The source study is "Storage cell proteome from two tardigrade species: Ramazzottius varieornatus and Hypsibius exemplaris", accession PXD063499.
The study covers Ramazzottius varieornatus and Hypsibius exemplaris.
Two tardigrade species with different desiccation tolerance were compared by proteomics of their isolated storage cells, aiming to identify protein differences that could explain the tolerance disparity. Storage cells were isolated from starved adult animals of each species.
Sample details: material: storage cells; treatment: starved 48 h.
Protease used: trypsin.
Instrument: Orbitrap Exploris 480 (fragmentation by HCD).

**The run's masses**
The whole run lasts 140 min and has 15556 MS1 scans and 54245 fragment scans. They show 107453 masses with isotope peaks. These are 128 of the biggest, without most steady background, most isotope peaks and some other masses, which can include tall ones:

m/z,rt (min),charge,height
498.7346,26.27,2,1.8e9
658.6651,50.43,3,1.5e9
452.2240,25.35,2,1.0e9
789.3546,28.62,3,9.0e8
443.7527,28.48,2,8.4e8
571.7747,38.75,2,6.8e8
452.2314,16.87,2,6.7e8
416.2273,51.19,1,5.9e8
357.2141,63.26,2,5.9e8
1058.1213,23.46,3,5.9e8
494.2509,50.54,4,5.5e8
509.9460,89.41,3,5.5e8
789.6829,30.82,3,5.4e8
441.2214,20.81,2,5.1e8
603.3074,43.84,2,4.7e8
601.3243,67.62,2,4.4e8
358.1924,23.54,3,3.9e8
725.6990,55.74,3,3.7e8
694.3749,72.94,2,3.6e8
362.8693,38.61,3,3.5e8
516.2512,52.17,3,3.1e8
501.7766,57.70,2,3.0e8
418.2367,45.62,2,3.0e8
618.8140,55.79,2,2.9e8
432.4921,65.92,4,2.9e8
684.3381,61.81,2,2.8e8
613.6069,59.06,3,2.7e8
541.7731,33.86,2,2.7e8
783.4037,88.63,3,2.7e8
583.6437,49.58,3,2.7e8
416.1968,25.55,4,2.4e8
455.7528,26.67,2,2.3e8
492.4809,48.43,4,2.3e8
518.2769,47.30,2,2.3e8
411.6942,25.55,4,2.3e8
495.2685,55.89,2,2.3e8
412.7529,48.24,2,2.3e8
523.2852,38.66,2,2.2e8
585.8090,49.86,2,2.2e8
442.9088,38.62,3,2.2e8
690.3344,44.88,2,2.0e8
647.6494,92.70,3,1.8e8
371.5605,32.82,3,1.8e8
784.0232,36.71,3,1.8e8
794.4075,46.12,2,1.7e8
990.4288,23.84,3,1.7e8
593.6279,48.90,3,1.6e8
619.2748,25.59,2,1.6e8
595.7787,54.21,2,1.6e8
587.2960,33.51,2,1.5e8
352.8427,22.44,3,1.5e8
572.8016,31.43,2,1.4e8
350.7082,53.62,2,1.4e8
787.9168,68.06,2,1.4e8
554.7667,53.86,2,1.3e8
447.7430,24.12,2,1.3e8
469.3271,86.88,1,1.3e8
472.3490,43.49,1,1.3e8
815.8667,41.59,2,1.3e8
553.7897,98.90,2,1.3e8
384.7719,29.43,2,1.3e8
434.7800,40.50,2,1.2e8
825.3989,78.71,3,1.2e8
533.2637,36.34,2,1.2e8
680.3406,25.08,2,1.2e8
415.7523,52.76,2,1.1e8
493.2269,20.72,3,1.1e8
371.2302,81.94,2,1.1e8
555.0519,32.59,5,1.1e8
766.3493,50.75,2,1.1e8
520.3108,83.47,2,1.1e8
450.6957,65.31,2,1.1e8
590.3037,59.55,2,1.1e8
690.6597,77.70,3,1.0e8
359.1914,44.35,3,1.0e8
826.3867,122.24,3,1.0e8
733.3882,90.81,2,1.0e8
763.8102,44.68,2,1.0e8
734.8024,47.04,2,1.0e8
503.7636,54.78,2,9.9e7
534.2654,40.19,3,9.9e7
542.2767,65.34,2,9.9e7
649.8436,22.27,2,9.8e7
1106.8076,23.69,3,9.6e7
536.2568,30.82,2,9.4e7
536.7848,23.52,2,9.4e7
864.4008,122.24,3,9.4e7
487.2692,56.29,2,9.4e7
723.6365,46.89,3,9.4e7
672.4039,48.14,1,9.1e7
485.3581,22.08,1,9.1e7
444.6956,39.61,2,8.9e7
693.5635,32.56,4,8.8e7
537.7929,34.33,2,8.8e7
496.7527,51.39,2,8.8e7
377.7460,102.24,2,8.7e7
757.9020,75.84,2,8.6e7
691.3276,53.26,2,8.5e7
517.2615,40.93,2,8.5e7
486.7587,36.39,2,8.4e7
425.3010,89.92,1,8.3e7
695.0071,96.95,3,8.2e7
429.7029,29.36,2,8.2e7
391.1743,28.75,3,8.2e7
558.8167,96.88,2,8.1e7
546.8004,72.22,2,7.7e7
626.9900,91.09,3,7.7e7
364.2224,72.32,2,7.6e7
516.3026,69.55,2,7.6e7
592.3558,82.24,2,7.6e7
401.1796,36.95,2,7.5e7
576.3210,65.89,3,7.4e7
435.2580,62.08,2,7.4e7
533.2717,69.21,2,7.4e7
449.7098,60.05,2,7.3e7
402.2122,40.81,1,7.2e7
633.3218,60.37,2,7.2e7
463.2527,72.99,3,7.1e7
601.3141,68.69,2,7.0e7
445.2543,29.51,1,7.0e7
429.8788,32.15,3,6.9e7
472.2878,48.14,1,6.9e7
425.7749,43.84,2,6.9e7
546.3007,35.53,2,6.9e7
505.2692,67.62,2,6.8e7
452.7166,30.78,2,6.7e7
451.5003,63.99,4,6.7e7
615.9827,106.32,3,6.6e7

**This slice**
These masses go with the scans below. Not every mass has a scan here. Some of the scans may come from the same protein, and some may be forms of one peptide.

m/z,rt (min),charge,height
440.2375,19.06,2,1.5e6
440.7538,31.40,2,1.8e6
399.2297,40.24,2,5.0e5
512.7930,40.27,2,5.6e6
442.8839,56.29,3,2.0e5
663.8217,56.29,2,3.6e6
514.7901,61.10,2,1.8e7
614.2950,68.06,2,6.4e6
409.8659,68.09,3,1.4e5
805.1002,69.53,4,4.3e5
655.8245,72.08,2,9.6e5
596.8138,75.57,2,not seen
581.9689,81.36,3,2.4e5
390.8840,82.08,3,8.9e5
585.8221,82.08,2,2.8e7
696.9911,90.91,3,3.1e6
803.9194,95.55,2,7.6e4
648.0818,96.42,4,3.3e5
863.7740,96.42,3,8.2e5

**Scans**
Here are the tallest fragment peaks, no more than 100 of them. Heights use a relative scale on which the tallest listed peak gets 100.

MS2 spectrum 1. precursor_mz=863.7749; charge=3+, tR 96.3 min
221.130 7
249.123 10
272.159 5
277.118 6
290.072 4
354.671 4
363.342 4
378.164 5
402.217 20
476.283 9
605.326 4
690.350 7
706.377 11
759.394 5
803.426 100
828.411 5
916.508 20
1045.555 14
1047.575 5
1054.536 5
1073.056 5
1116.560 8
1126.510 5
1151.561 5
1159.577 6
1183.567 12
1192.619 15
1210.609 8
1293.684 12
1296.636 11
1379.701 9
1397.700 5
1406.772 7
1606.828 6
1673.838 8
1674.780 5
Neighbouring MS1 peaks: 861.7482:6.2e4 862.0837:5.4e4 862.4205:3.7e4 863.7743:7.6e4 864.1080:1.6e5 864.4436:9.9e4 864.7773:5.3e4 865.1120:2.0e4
Peak annotations:
y4+: 476.28
y5+: 605.33
y6+: 706.38
y7+: 803.43
y7++: 402.22
y8+: 916.51
y9+: 1045.56
y10+: 1192.62
y11+: 1293.68
y12+: 1406.77
y14+: 1606.83
y21++: 1159.58
b3+: 272.16
b11+: 1054.54
b12+: 1183.57
b13+: 1296.64
b14+: 1397.70
b22++: 1151.56
y13-H2O++: 759.39
b9-H2O+: 828.41
b14-H2O+: 1379.70
b14-H2O++: 690.35
internal-TF-CO: 221.13
internal-TF: 249.12
internal-FE: 277.12
internal-TFE: 378.16
Candidate sequences:
- GLTSSGELTHAEITFELPTESTIR - almost certain, 99%

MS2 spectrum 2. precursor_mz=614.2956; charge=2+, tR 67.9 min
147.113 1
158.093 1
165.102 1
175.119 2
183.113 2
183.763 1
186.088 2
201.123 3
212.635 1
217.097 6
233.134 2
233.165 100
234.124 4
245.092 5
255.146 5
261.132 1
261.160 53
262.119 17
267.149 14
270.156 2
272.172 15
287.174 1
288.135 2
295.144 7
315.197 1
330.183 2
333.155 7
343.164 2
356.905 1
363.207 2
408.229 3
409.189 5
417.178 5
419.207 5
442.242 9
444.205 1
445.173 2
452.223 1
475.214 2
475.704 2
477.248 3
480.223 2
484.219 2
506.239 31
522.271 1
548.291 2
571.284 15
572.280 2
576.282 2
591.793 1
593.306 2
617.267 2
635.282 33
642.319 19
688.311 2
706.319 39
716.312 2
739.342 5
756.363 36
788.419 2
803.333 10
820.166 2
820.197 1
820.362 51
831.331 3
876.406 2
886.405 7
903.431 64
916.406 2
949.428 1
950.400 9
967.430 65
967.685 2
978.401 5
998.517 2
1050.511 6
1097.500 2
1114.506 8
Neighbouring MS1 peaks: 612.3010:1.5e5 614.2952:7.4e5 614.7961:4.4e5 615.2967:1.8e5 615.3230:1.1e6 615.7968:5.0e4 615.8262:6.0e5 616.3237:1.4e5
Peak annotations:
y1+: 175.12
y2+: 272.17
y3+: 419.21
y4+: 506.24
y5+: 635.28
y6+: 706.32
y7+: 820.36
y8+: 967.43
y8++: 484.22
y9+: 1114.51
b2+: 261.16
b3+: 408.23
b4+: 522.27
b5+: 593.31
y1-NH3+: 158.09
y2-NH3+: 255.15
y4-CH4SO+: 442.24
y5-CH4SO+: 571.28
y5-H2O+: 617.27
y6-CH4SO+: 642.32
y6-H2O+: 688.31
y7-CH4SO+: 756.36
y7-NH3+: 803.33
y8-CH4SO+: 903.43
y8-H2O+: 949.43
y8-NH3+: 950.40
y8-CH4SO++: 452.22
y8-H2O++: 475.21
y8-NH3++: 475.70
b5-NH3+: 576.28
a2+: 233.17
internal-NA: 186.09
internal-FN-CO: 234.12
internal-FN: 262.12
internal-FF-CO: 267.15
internal-FF: 295.14
internal-FNA: 333.16
internal-FFN: 409.19
internal-FFNA: 480.22
Candidate sequences:
- LFFNAESM[+15.9949]PR - almost certain, 99%

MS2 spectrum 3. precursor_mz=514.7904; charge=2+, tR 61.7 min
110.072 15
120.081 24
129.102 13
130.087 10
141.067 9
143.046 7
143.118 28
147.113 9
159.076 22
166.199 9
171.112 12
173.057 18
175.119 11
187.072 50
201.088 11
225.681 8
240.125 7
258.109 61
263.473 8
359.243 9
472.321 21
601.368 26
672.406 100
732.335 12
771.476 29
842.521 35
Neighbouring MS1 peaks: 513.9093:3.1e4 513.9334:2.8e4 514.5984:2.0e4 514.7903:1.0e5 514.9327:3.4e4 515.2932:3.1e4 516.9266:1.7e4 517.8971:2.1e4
Peak annotations:
y1+: 175.12
y3+: 359.24
y4+: 472.32
y5+: 601.37
y6+: 672.41
y7+: 771.48
y8+: 842.52
b2+: 187.07
b3+: 258.11
a2+: 159.08
internal-AV-CO: 143.12
internal-AV: 171.11
internal-EA: 201.09
Candidate sequences:
- GEAVAEIALR - almost certain, 99%

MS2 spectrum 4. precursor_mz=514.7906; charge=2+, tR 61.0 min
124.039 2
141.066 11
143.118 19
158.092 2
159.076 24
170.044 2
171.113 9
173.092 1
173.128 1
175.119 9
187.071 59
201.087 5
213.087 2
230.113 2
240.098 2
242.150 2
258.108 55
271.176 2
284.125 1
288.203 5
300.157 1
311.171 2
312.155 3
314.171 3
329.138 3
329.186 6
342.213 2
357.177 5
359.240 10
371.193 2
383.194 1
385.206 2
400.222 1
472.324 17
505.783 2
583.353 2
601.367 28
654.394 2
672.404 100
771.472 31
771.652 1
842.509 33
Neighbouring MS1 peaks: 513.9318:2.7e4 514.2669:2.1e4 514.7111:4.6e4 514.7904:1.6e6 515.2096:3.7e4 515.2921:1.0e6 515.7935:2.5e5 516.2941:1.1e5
The same precursor as scan 3. The peaks in common include that scan's b3+, y1+, y3+, y4+, y5+, y6+, y7+ and y8+.
Peak annotations:
y1+: 175.12
y2+: 288.20
y3+: 359.24
y4+: 472.32
y5+: 601.37
y6+: 672.40
y7+: 771.47
y8+: 842.51
b2+: 187.07
b3+: 258.11
b4+: 357.18
y1-NH3+: 158.09
y2-NH3+: 271.18
y3-NH3+: 342.21
y5-H2O+: 583.35
y6-H2O+: 654.39
b3-H2O+: 240.10
a2+: 159.08
a3+: 230.11
precursor-H2O++: 505.78
internal-AV-CO: 143.12
internal-AV: 171.11
internal-EA-CO: 173.09
internal-EA: 201.09
internal-AVA: 242.15
internal-EAV: 300.16
internal-AEI: 314.17
internal-EAVA: 371.19
internal-AEIA: 385.21
Candidate sequences:
- GEAVAEIALR - almost certain, 99%

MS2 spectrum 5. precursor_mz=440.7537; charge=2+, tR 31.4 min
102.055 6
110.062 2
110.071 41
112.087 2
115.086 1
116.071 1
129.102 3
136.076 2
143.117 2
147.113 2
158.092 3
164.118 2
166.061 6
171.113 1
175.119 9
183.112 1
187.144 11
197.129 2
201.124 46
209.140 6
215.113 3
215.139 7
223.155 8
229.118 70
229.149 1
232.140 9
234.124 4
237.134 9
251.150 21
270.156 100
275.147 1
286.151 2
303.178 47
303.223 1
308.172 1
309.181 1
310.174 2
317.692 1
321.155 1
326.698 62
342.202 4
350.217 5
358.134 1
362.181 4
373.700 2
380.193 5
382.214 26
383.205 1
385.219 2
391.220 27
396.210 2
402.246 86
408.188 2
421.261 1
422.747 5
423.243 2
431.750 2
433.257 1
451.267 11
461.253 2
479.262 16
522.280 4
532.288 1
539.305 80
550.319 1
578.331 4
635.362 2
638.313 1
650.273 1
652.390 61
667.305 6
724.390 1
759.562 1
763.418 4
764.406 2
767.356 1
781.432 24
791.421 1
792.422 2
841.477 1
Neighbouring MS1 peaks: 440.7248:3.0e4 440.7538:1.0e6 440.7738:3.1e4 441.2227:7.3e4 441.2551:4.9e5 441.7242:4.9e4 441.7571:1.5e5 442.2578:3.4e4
Peak annotations:
y1+: 175.12
y2+: 232.14
y3+: 303.18
y4+: 402.25
y5+: 539.31
y5++: 270.16
y6+: 652.39
y6++: 326.70
y7+: 781.43
y7++: 391.22
b2+: 229.12
b3+: 342.20
b4+: 479.26
b5+: 578.33
y1-NH3+: 158.09
y2-NH3+: 215.11
y3-NH3+: 286.15
y4-NH3+: 385.22
y5-NH3+: 522.28
y6-NH3+: 635.36
y7-H2O+: 763.42
y7-NH3+: 764.41
y7-H2O++: 382.21
b4-H2O+: 461.25
a2+: 201.12
a4+: 451.27
precursor-H2O++: 431.75
internal-VA-CO: 143.12
internal-VA: 171.11
internal-HV-CO: 209.14
internal-LH-CO: 223.16
internal-HV: 237.13
internal-LH: 251.15
internal-HVA: 308.17
internal-LHV: 350.22
internal-ELH-H2O: 362.18
internal-ELH: 380.19
immonium E: 102.06
immonium H: 110.07
immonium R-NH3: 112.09
Candidate sequences:
- VELHVAGR - almost certain, 99%

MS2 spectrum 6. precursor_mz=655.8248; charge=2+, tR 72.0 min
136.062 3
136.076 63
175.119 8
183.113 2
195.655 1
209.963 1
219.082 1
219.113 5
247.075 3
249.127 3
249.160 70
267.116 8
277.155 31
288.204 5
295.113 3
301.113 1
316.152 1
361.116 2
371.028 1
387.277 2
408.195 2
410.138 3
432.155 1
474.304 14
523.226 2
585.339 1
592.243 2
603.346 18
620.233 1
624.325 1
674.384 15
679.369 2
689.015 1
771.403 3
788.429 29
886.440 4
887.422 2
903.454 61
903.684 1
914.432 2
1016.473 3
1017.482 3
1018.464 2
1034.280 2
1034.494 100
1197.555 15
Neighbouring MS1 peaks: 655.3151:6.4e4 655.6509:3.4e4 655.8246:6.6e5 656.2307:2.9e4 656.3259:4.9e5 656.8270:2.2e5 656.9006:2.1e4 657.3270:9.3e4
Peak annotations:
y1+: 175.12
y2+: 288.20
y4+: 474.30
y5+: 603.35
y6+: 674.38
y7+: 788.43
y8+: 903.45
y9+: 1034.49
y10+: 1197.56
b2+: 277.16
b3+: 408.20
b4+: 523.23
y5-H2O+: 585.34
y7-NH3+: 771.40
b5-NH3+: 620.23
a2+: 249.16
internal-MD-CO: 219.08
internal-MD: 247.08
internal-YM-CO: 267.12
internal-YM: 295.11
internal-DNA: 301.11
internal-ESV: 316.15
internal-MDN: 361.12
internal-YMD: 410.14
internal-MDNA: 432.16
immonium Y: 136.08
Candidate sequences:
- LYMDNAESVIR - almost certain, 99%

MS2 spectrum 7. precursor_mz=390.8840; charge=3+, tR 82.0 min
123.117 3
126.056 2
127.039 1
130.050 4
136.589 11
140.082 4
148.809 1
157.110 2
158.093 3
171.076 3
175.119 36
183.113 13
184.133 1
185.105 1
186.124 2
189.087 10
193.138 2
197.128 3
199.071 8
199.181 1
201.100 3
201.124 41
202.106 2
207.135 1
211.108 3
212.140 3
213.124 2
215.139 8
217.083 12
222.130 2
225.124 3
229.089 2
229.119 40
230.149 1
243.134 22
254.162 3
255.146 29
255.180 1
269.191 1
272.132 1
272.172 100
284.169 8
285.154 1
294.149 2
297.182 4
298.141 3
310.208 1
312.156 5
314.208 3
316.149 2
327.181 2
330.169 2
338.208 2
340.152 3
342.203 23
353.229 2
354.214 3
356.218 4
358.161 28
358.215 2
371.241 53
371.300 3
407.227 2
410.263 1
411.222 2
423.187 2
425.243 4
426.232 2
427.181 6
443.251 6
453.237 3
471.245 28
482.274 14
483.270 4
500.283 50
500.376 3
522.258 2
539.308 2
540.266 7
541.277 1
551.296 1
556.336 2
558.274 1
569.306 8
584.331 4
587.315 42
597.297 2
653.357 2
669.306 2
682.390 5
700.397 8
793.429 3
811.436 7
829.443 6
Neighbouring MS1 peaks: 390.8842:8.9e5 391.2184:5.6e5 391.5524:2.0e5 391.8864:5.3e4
Peak annotations:
y1+: 175.12
y2+: 272.17
y2++: 136.59
y3+: 371.24
y3++: 186.12
y4+: 500.28
y5+: 587.32
y6+: 700.40
y7+: 829.44
b2+: 229.12
b3+: 342.20
b4+: 471.25
b5+: 584.33
y1-H2O+: 157.11
y1-NH3+: 158.09
y2-H2O+: 254.16
y2-NH3+: 255.15
y3-H2O+: 353.23
y3-NH3+: 354.21
y4-H2O+: 482.27
y5-H2O+: 569.31
y5-H2O++: 285.15
y6-H2O+: 682.39
y7-H2O+: 811.44
b2-H2O+: 211.11
b4-H2O+: 453.24
b6-H2O+: 653.36
a2+: 201.12
a3+: 314.21
a4+: 443.25
a5+: 556.34
internal-SE-CO: 189.09
internal-VP: 197.13
internal-SE-H2O: 199.07
internal-LE-CO: 215.14
internal-SE: 217.08
internal-LE-H2O: 225.12
internal-LE: 243.13
internal-SEV-H2O: 298.14
internal-ELS-H2O: 312.16
internal-SEV: 316.15
internal-ELS: 330.17
internal-LEL-H2O: 338.21
internal-DLE-H2O: 340.15
internal-LEL: 356.22
internal-DLE: 358.16
Candidate sequences:
- IDLELSEVPR - almost certain, 99%

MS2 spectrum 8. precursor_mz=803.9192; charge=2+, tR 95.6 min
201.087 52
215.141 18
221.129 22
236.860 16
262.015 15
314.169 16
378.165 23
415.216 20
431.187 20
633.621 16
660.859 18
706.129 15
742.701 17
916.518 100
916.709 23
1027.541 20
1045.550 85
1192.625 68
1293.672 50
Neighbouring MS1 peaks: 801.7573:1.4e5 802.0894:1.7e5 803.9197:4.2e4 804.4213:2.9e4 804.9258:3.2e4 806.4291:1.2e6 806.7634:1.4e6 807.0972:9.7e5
Compared with scan 1, the neutral mass is about 982.48 Da lighter. The peaks in common include that scan's y8+, y9+, y10+ and y11+. Shifted by that mass: that scan's b12+ to 201.09 (b2+ here), b14+ to 415.22 (b4+ here).
Peak annotations:
y8+: 916.52
y9+: 1045.55
y10+: 1192.63
y11+: 1293.67
b2+: 201.09
b3+: 314.17
b4+: 415.22
y9-H2O+: 1027.54
internal-IT: 215.14
internal-TFE: 378.17
Candidate sequences:
- AEITFELPTESTIR - highly likely, 90%

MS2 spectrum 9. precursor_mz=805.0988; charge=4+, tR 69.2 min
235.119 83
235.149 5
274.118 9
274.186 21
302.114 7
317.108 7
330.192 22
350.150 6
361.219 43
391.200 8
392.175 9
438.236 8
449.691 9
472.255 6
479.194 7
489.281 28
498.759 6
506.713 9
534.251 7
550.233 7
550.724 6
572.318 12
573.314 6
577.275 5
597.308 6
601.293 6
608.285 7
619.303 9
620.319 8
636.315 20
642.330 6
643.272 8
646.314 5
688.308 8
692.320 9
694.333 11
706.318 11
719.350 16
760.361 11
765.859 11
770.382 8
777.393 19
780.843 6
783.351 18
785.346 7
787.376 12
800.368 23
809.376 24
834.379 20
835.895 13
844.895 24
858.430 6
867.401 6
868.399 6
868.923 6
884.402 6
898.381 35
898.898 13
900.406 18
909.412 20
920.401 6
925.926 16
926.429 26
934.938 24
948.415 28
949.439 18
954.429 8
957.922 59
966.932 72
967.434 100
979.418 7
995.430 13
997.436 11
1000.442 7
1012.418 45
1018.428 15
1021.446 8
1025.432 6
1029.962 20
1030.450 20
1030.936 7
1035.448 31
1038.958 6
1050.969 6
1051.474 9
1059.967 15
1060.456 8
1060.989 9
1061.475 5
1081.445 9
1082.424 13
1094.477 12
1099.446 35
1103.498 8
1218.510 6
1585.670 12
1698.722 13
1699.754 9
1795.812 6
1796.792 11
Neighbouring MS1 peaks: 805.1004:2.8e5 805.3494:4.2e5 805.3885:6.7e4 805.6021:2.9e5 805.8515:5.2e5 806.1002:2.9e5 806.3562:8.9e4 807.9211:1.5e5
Peak annotations:
y2+: 274.19
y3+: 361.22
y4+: 489.28
y5+: 620.32
y6+: 783.35
y6++: 392.18
y7+: 898.38
y7++: 449.69
y8+: 1012.42
y8++: 506.71
y9+: 1099.45
y9++: 550.23
y10++: 643.27
b2+: 235.12
b13++: 765.86
b14++: 809.38
b15++: 844.90
b16++: 909.41
b17++: 966.93
b18++: 1059.97
b19++: 1103.50
y4-NH3+: 472.26
y9-H2O+: 1081.45
y9-NH3+: 1082.42
b3-H2O+: 330.19
b5-H2O+: 608.29
b14-H2O++: 800.37
b15-H2O++: 835.90
b16-H2O++: 900.41
b17-H2O++: 957.92
b18-H2O++: 1050.97
b18-NH3++: 1051.47
b19-H2O++: 1094.48
internal-WS: 274.12
internal-DW: 302.11
internal-SND: 317.11
internal-PFM[+15.9949]S: 479.19
b17++ M+1: 967.43
Candidate sequences:
- HPIYDNVRPFM[+15.9949]SGSAEDWSNDM[+31.9898]MQSVR - more likely than not, 65%
- HPIYDNVRPFM[+15.9949]SGSAEDWSNDMM[+31.9898]QSVR - less likely, 25%

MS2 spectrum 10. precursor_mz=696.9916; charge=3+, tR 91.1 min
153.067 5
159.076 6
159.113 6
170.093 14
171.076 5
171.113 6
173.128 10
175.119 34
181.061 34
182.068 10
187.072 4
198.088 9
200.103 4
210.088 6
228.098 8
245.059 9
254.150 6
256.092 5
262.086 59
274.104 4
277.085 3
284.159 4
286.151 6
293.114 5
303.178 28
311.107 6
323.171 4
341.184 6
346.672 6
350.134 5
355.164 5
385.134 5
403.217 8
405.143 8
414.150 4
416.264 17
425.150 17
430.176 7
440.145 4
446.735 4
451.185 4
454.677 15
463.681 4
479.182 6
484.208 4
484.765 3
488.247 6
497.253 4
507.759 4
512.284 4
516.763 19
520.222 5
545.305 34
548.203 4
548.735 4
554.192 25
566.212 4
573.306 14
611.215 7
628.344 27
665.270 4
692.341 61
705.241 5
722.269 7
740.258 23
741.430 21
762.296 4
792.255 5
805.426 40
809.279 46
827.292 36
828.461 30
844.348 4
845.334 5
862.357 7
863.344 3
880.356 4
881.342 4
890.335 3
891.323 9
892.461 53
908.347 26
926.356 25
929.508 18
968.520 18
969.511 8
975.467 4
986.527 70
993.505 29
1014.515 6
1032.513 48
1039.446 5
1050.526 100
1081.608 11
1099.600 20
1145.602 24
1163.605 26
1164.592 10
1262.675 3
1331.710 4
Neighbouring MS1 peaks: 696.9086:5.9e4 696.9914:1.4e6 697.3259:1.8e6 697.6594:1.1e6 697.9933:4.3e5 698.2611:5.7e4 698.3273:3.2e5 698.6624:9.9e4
Peak annotations:
y1+: 175.12
y2+: 303.18
y3+: 416.26
y4+: 545.31
y5+: 692.34
y5++: 346.67
y6+: 805.43
y6++: 403.22
y7+: 892.46
y7++: 446.74
y8+: 993.51
y8++: 497.25
y9+: 1050.53
y10+: 1163.61
y11+: 1262.68
b2+: 262.09
b3+: 425.15
b4+: 554.19
b5+: 611.22
b6+: 740.26
b7+: 827.29
b8+: 926.36
b9+: 1039.45
y2-NH3+: 286.15
y5-CH4SO+: 628.34
y6-CH4SO+: 741.43
y7-CH4SO+: 828.46
y8-CH4SO+: 929.51
y8-H2O++: 488.25
y9-CH4SO+: 986.53
y9-H2O+: 1032.51
y9-H2O++: 516.76
y10-H2O+: 1145.60
y10-H2O++: 573.31
y12-H2O+: 1331.71
b2-CH4SO+: 198.09
b2-NH3+: 245.06
b7-H2O+: 809.28
b8-CH4SO+: 862.36
b8-H2O+: 908.35
internal-GT: 159.08
internal-LG: 171.11
internal-EG: 187.07
internal-GES-H2O: 256.09
internal-GES: 274.10
internal-M[+15.9949]E: 277.09
internal-YE: 293.11
internal-M[+15.9949]Y: 311.11
internal-YEG: 350.13
internal-YEGE: 479.18
Candidate sequences:
- NM[+15.9949]YEGESVLGTSLM[+15.9949]EIQR - almost certain, 99%

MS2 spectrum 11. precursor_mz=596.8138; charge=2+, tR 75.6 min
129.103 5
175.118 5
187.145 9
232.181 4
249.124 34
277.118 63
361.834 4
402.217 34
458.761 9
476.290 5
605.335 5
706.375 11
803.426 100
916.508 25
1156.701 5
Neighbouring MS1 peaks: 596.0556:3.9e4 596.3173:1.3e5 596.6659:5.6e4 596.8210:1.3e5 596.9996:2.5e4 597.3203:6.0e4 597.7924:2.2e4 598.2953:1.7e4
Against scan 1, the neutral mass is about 1396.69 Da lighter. Shared peaks include that scan's y4+, y5+, y6+, y7+, y7++ and y8+.
Peak annotations:
y1+: 175.12
y4+: 476.29
y5+: 605.34
y6+: 706.38
y7+: 803.43
y7++: 402.22
y8+: 916.51
y8++: 458.76
b2+: 277.12
a2+: 249.12
Candidate sequences:
- FELPTESTIR - almost certain, 99%

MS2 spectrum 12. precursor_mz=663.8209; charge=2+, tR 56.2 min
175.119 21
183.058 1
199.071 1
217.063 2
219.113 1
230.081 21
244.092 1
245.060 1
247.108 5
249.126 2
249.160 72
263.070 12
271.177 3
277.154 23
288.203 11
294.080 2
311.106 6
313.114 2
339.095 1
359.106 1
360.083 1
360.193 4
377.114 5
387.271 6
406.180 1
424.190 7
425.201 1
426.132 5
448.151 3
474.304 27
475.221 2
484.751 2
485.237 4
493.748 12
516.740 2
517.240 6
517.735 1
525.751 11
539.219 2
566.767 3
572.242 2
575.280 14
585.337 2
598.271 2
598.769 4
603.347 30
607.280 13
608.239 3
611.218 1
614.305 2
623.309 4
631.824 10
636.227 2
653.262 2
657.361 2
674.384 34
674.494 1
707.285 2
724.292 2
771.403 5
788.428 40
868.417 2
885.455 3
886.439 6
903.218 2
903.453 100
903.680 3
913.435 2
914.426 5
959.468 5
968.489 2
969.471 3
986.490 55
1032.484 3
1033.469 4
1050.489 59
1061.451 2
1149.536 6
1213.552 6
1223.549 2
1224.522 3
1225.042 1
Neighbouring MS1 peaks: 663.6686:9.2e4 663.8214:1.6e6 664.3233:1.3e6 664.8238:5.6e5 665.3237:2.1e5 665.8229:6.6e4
Against scan 6, this peptide measures about 15.99 Da heavier. Shared peaks include that scan's b2+, y1+, y2+, y4+, y5+, y6+, y7+ and y8+. Moved by the same mass: that scan's b3+ to 424.19, b4+ to 539.22, y9+ to 1050.49, y10+ to 1213.55.
Peak annotations:
y1+: 175.12
y2+: 288.20
y3+: 387.27
y4+: 474.30
y5+: 603.35
y6+: 674.38
y7+: 788.43
y8+: 903.45
y9+: 1050.49
y9++: 525.75
y10+: 1213.55
y10++: 607.28
b2+: 277.15
b3+: 424.19
b4+: 539.22
b5+: 653.26
b6+: 724.29
y2-NH3+: 271.18
y5-H2O+: 585.34
y6-NH3+: 657.36
y7-NH3+: 771.40
y9-CH4SO+: 986.49
y9-H2O+: 1032.48
y9-NH3+: 1033.47
y9-CH4SO++: 493.75
y9-H2O++: 516.74
y9-NH3++: 517.24
y10-CH4SO++: 575.28
y10-H2O++: 598.27
y10-NH3++: 598.77
b3-CH4SO+: 360.19
b3-H2O+: 406.18
b4-CH4SO+: 475.22
a2+: 249.16
precursor-CH4SO++: 631.82
internal-M[+15.9949]D: 263.07
internal-YM[+15.9949]: 311.11
internal-M[+15.9949]DN: 377.11
internal-YM[+15.9949]D: 426.13
internal-M[+15.9949]DNA: 448.15
Candidate sequences:
- LYM[+15.9949]DNAESVIR - almost certain, 99%

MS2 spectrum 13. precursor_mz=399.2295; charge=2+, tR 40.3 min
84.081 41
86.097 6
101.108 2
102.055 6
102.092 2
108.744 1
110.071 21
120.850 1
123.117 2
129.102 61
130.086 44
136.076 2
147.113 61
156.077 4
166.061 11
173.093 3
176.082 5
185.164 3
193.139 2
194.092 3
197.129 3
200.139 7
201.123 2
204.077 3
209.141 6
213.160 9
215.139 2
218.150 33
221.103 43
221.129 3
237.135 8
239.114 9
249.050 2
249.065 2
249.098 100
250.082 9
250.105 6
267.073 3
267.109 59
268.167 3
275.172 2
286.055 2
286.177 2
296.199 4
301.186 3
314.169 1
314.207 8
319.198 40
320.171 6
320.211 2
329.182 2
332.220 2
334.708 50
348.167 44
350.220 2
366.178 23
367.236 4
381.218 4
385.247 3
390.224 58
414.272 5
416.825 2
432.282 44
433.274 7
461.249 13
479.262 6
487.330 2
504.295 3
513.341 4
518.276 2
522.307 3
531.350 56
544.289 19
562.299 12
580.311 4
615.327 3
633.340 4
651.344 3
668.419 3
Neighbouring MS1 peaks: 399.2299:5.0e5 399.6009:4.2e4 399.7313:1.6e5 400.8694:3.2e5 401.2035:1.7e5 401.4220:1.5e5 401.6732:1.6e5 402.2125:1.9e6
Peak annotations:
y1+: 147.11
y2+: 218.15
y3+: 319.20
y4+: 432.28
y5+: 531.35
y6++: 334.71
b2+: 267.11
b3+: 366.18
b4+: 479.26
b5+: 580.31
b6+: 651.34
y1-H2O+: 129.10
y1-NH3+: 130.09
y2-H2O+: 200.14
y2-NH3+: 201.12
y3-H2O+: 301.19
y4-H2O+: 414.27
y5-H2O+: 513.34
b2-H2O+: 249.10
b3-H2O+: 348.17
b4-H2O+: 461.25
b5-H2O+: 562.30
b6-H2O+: 633.34
a1+: 102.06
a2+: 239.11
precursor-H2O++: 390.22
internal-TA: 173.09
internal-VL-CO: 185.16
internal-LT-H2O: 197.13
internal-HV-CO: 209.14
internal-VL: 213.16
internal-LT: 215.14
internal-HV: 237.14
internal-LTA-H2O: 268.17
internal-LTA: 286.18
internal-VLT-H2O: 296.20
internal-VLT: 314.21
internal-HVL: 350.22
internal-VLTA: 385.25
immonium K-NH3: 84.08
immonium L/I: 86.10
immonium K: 101.11
immonium H: 110.07
Candidate sequences:
- EHVLTAK - almost certain, 99%

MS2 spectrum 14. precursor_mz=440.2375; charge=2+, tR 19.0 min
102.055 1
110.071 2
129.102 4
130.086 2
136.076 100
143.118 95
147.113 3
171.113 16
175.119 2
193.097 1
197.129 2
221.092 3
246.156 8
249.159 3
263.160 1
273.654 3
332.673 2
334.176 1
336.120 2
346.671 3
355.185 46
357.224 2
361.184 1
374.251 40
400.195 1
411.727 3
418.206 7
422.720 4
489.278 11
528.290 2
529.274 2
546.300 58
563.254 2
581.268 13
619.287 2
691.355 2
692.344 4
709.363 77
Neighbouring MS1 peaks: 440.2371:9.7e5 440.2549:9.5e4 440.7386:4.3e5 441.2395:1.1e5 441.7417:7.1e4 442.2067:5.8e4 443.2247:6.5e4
Peak annotations:
y1+: 147.11
y3+: 374.25
y4+: 489.28
y5+: 546.30
y5++: 273.65
y6+: 709.36
y6++: 355.19
y7++: 411.73
b2+: 171.11
b3+: 334.18
y1-H2O+: 129.10
y1-NH3+: 130.09
y3-NH3+: 357.22
y5-H2O+: 528.29
y5-NH3+: 529.27
y6-H2O+: 691.36
y6-NH3++: 346.67
a2+: 143.12
internal-YG-CO: 193.10
internal-YG: 221.09
internal-YGD: 336.12
internal-GDAR: 400.20
immonium Y: 136.08
Candidate sequences:
- GLYGDARK - almost certain, 99%

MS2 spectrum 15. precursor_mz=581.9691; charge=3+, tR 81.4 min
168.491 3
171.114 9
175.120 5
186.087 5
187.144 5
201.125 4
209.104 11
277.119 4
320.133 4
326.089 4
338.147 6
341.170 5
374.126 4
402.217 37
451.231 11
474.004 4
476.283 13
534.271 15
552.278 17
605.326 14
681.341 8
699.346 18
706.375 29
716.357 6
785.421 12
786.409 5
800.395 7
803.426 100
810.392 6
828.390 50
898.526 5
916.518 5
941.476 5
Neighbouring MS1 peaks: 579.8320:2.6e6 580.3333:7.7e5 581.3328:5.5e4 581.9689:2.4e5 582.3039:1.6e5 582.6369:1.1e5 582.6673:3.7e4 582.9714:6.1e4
Against scan 8, this peptide measures about 137.06 Da heavier. Shared peaks include scan 8's y8+. Moved by the same mass: scan 8's b2+ to 338.15 (b3+ here), b3+ to 451.23 (b4+ here), b4+ to 552.28 (b5+ here).
Peak annotations:
y1+: 175.12
y4+: 476.28
y5+: 605.33
y6+: 706.38
y7+: 803.43
y7++: 402.22
y8+: 916.52
b2+: 209.10
b3+: 338.15
b4+: 451.23
b5+: 552.28
b6+: 699.35
b7+: 828.39
b8+: 941.48
y7-H2O+: 785.42
b3-H2O+: 320.13
b5-H2O+: 534.27
b6-H2O+: 681.34
b6-H2O++: 341.17
a7+: 800.40
internal-FE: 277.12
Candidate sequences:
- HAEITFELPTESTIR - almost certain, 99%

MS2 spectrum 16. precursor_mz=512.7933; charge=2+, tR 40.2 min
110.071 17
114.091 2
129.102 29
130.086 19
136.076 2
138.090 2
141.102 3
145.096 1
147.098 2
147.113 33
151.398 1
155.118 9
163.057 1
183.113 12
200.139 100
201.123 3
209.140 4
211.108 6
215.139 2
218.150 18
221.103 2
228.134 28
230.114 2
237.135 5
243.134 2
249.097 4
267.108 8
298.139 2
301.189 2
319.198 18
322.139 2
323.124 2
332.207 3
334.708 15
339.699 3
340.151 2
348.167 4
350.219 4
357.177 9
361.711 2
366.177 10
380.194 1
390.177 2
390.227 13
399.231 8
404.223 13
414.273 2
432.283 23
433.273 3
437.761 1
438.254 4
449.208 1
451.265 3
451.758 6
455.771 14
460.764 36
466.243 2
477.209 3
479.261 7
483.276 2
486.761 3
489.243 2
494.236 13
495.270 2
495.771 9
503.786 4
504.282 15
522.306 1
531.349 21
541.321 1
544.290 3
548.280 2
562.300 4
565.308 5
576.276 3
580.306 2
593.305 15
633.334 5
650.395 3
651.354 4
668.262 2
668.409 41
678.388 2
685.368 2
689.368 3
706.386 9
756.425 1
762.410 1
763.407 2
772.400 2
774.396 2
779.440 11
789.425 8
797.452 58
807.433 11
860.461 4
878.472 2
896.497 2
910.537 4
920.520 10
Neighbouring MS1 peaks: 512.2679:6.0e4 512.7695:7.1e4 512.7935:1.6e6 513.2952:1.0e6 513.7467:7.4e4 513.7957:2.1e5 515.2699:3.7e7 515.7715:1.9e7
Compared with scan 13, the neutral mass is about 227.13 Da heavier. The two peak together, so the shorter may have broken off the longer in the ion source. Recurring here: scan 13's y1+, y2+, y3+, y4+, y5+ and y6++. Shifted by that mass: that scan's b2+ to 494.24 (b4+ here), b3+ to 593.31 (b5+ here), b4+ to 706.39 (b6+ here), b5+ to 807.43 (b7+ here), b6+ to 878.47 (b8+ here).
Peak annotations:
y1+: 147.11
y2+: 218.15
y3+: 319.20
y4+: 432.28
y5+: 531.35
y6+: 668.41
y6++: 334.71
y7+: 797.45
y7++: 399.23
y8+: 910.54
y8++: 455.77
b2+: 228.13
b3+: 357.18
b4+: 494.24
b5+: 593.31
b6+: 706.39
b7+: 807.43
b7++: 404.22
b8+: 878.47
y1-H2O+: 129.10
y1-NH3+: 130.09
y2-NH3+: 201.12
y3-H2O+: 301.19
y4-H2O+: 414.27
y6-H2O+: 650.40
y7-H2O+: 779.44
y7-H2O++: 390.23
b2-NH3+: 211.11
b3-NH3+: 340.15
b4-NH3+: 477.21
b5-NH3+: 576.28
b6-NH3+: 689.37
b7-H2O+: 789.43
b8-H2O+: 860.46
a2+: 200.14
a4+: 466.24
a5+: 565.31
precursor-H2O++: 503.79
precursor-NH3++: 504.28
internal-HV-CO: 209.14
internal-LT: 215.14
internal-HV: 237.14
internal-LE: 243.13
internal-EH-H2O: 249.10
internal-EH: 267.11
internal-EHV-H2O: 348.17
internal-HVL: 350.22
internal-EHV: 366.18
internal-LEH: 380.19
internal-HVLT: 451.27
internal-LEHV: 479.26
immonium H: 110.07
Candidate sequences:
- NLEHVLTAK - almost certain, 99%

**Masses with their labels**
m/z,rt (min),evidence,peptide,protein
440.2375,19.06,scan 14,GLYGDARK,Vitellogenin domain-containing protein (A0A1D1UL60)
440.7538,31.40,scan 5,VELHVAGR,Vitellogenin domain-containing protein (A0A1D1UL60)
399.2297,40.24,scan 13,EHVLTAK,Vitellogenin domain-containing protein (A0A1D1UL60)
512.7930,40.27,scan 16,NLEHVLTAK,Vitellogenin domain-containing protein (A0A1D1UL60)
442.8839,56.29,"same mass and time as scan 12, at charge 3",LYM[+15.9949]DNAESVIR,Vitellogenin domain-containing protein (A0A1D1UL60)
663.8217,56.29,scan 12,LYM[+15.9949]DNAESVIR,Vitellogenin domain-containing protein (A0A1D1UL60)
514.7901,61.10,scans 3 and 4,GEAVAEIALR,Vitellogenin domain-containing protein (A0A1D1UL60)
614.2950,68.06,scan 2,LFFNAESM[+15.9949]PR,Vitellogenin domain-containing protein (A0A1D1UL60)
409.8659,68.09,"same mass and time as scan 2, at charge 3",LFFNAESM[+15.9949]PR,Vitellogenin domain-containing protein (A0A1D1UL60)
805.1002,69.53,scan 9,HPIYDNVRPFM[+15.9949]SGSAEDWSNDM[+31.9898]MQSVR (site uncertain),Vitellogenin domain-containing protein (A0A1D1UL60)
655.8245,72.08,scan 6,LYMDNAESVIR,Vitellogenin domain-containing protein (A0A1D1UL60)
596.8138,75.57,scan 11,FELPTESTIR,Vitellogenin domain-containing protein (A0A1D1UL60)
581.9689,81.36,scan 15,HAEITFELPTESTIR,Vitellogenin domain-containing protein (A0A1D1UL60)
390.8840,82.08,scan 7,IDLELSEVPR,Vitellogenin domain-containing protein (A0A1D1UL60)
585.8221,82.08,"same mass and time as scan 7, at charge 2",IDLELSEVPR,Vitellogenin domain-containing protein (A0A1D1UL60)
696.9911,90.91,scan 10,NM[+15.9949]YEGESVLGTSLM[+15.9949]EIQR,Vitellogenin domain-containing protein (A0A1D1UL60)
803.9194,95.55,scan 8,AEITFELPTESTIR,Vitellogenin domain-containing protein (A0A1D1UL60)
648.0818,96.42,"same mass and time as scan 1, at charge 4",GLTSSGELTHAEITFELPTESTIR,Vitellogenin domain-containing protein (A0A1D1UL60)
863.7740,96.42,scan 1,GLTSSGELTHAEITFELPTESTIR,Vitellogenin domain-containing protein (A0A1D1UL60)

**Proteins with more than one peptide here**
- Scans 1, 2, 3, 4, 5, 6, 7, 8, 9, 10, 11, 12, 13, 14, 15 and 16: 14 peptides of Vitellogenin domain-containing protein (RvY_01091-1, A0A1D1UL60). These scans cover residues 2238-2256, 2271-2288, 2301-2324, 2327-2336, 2355-2365, 2376-2410 and 2414-2431 of its 3233 residues.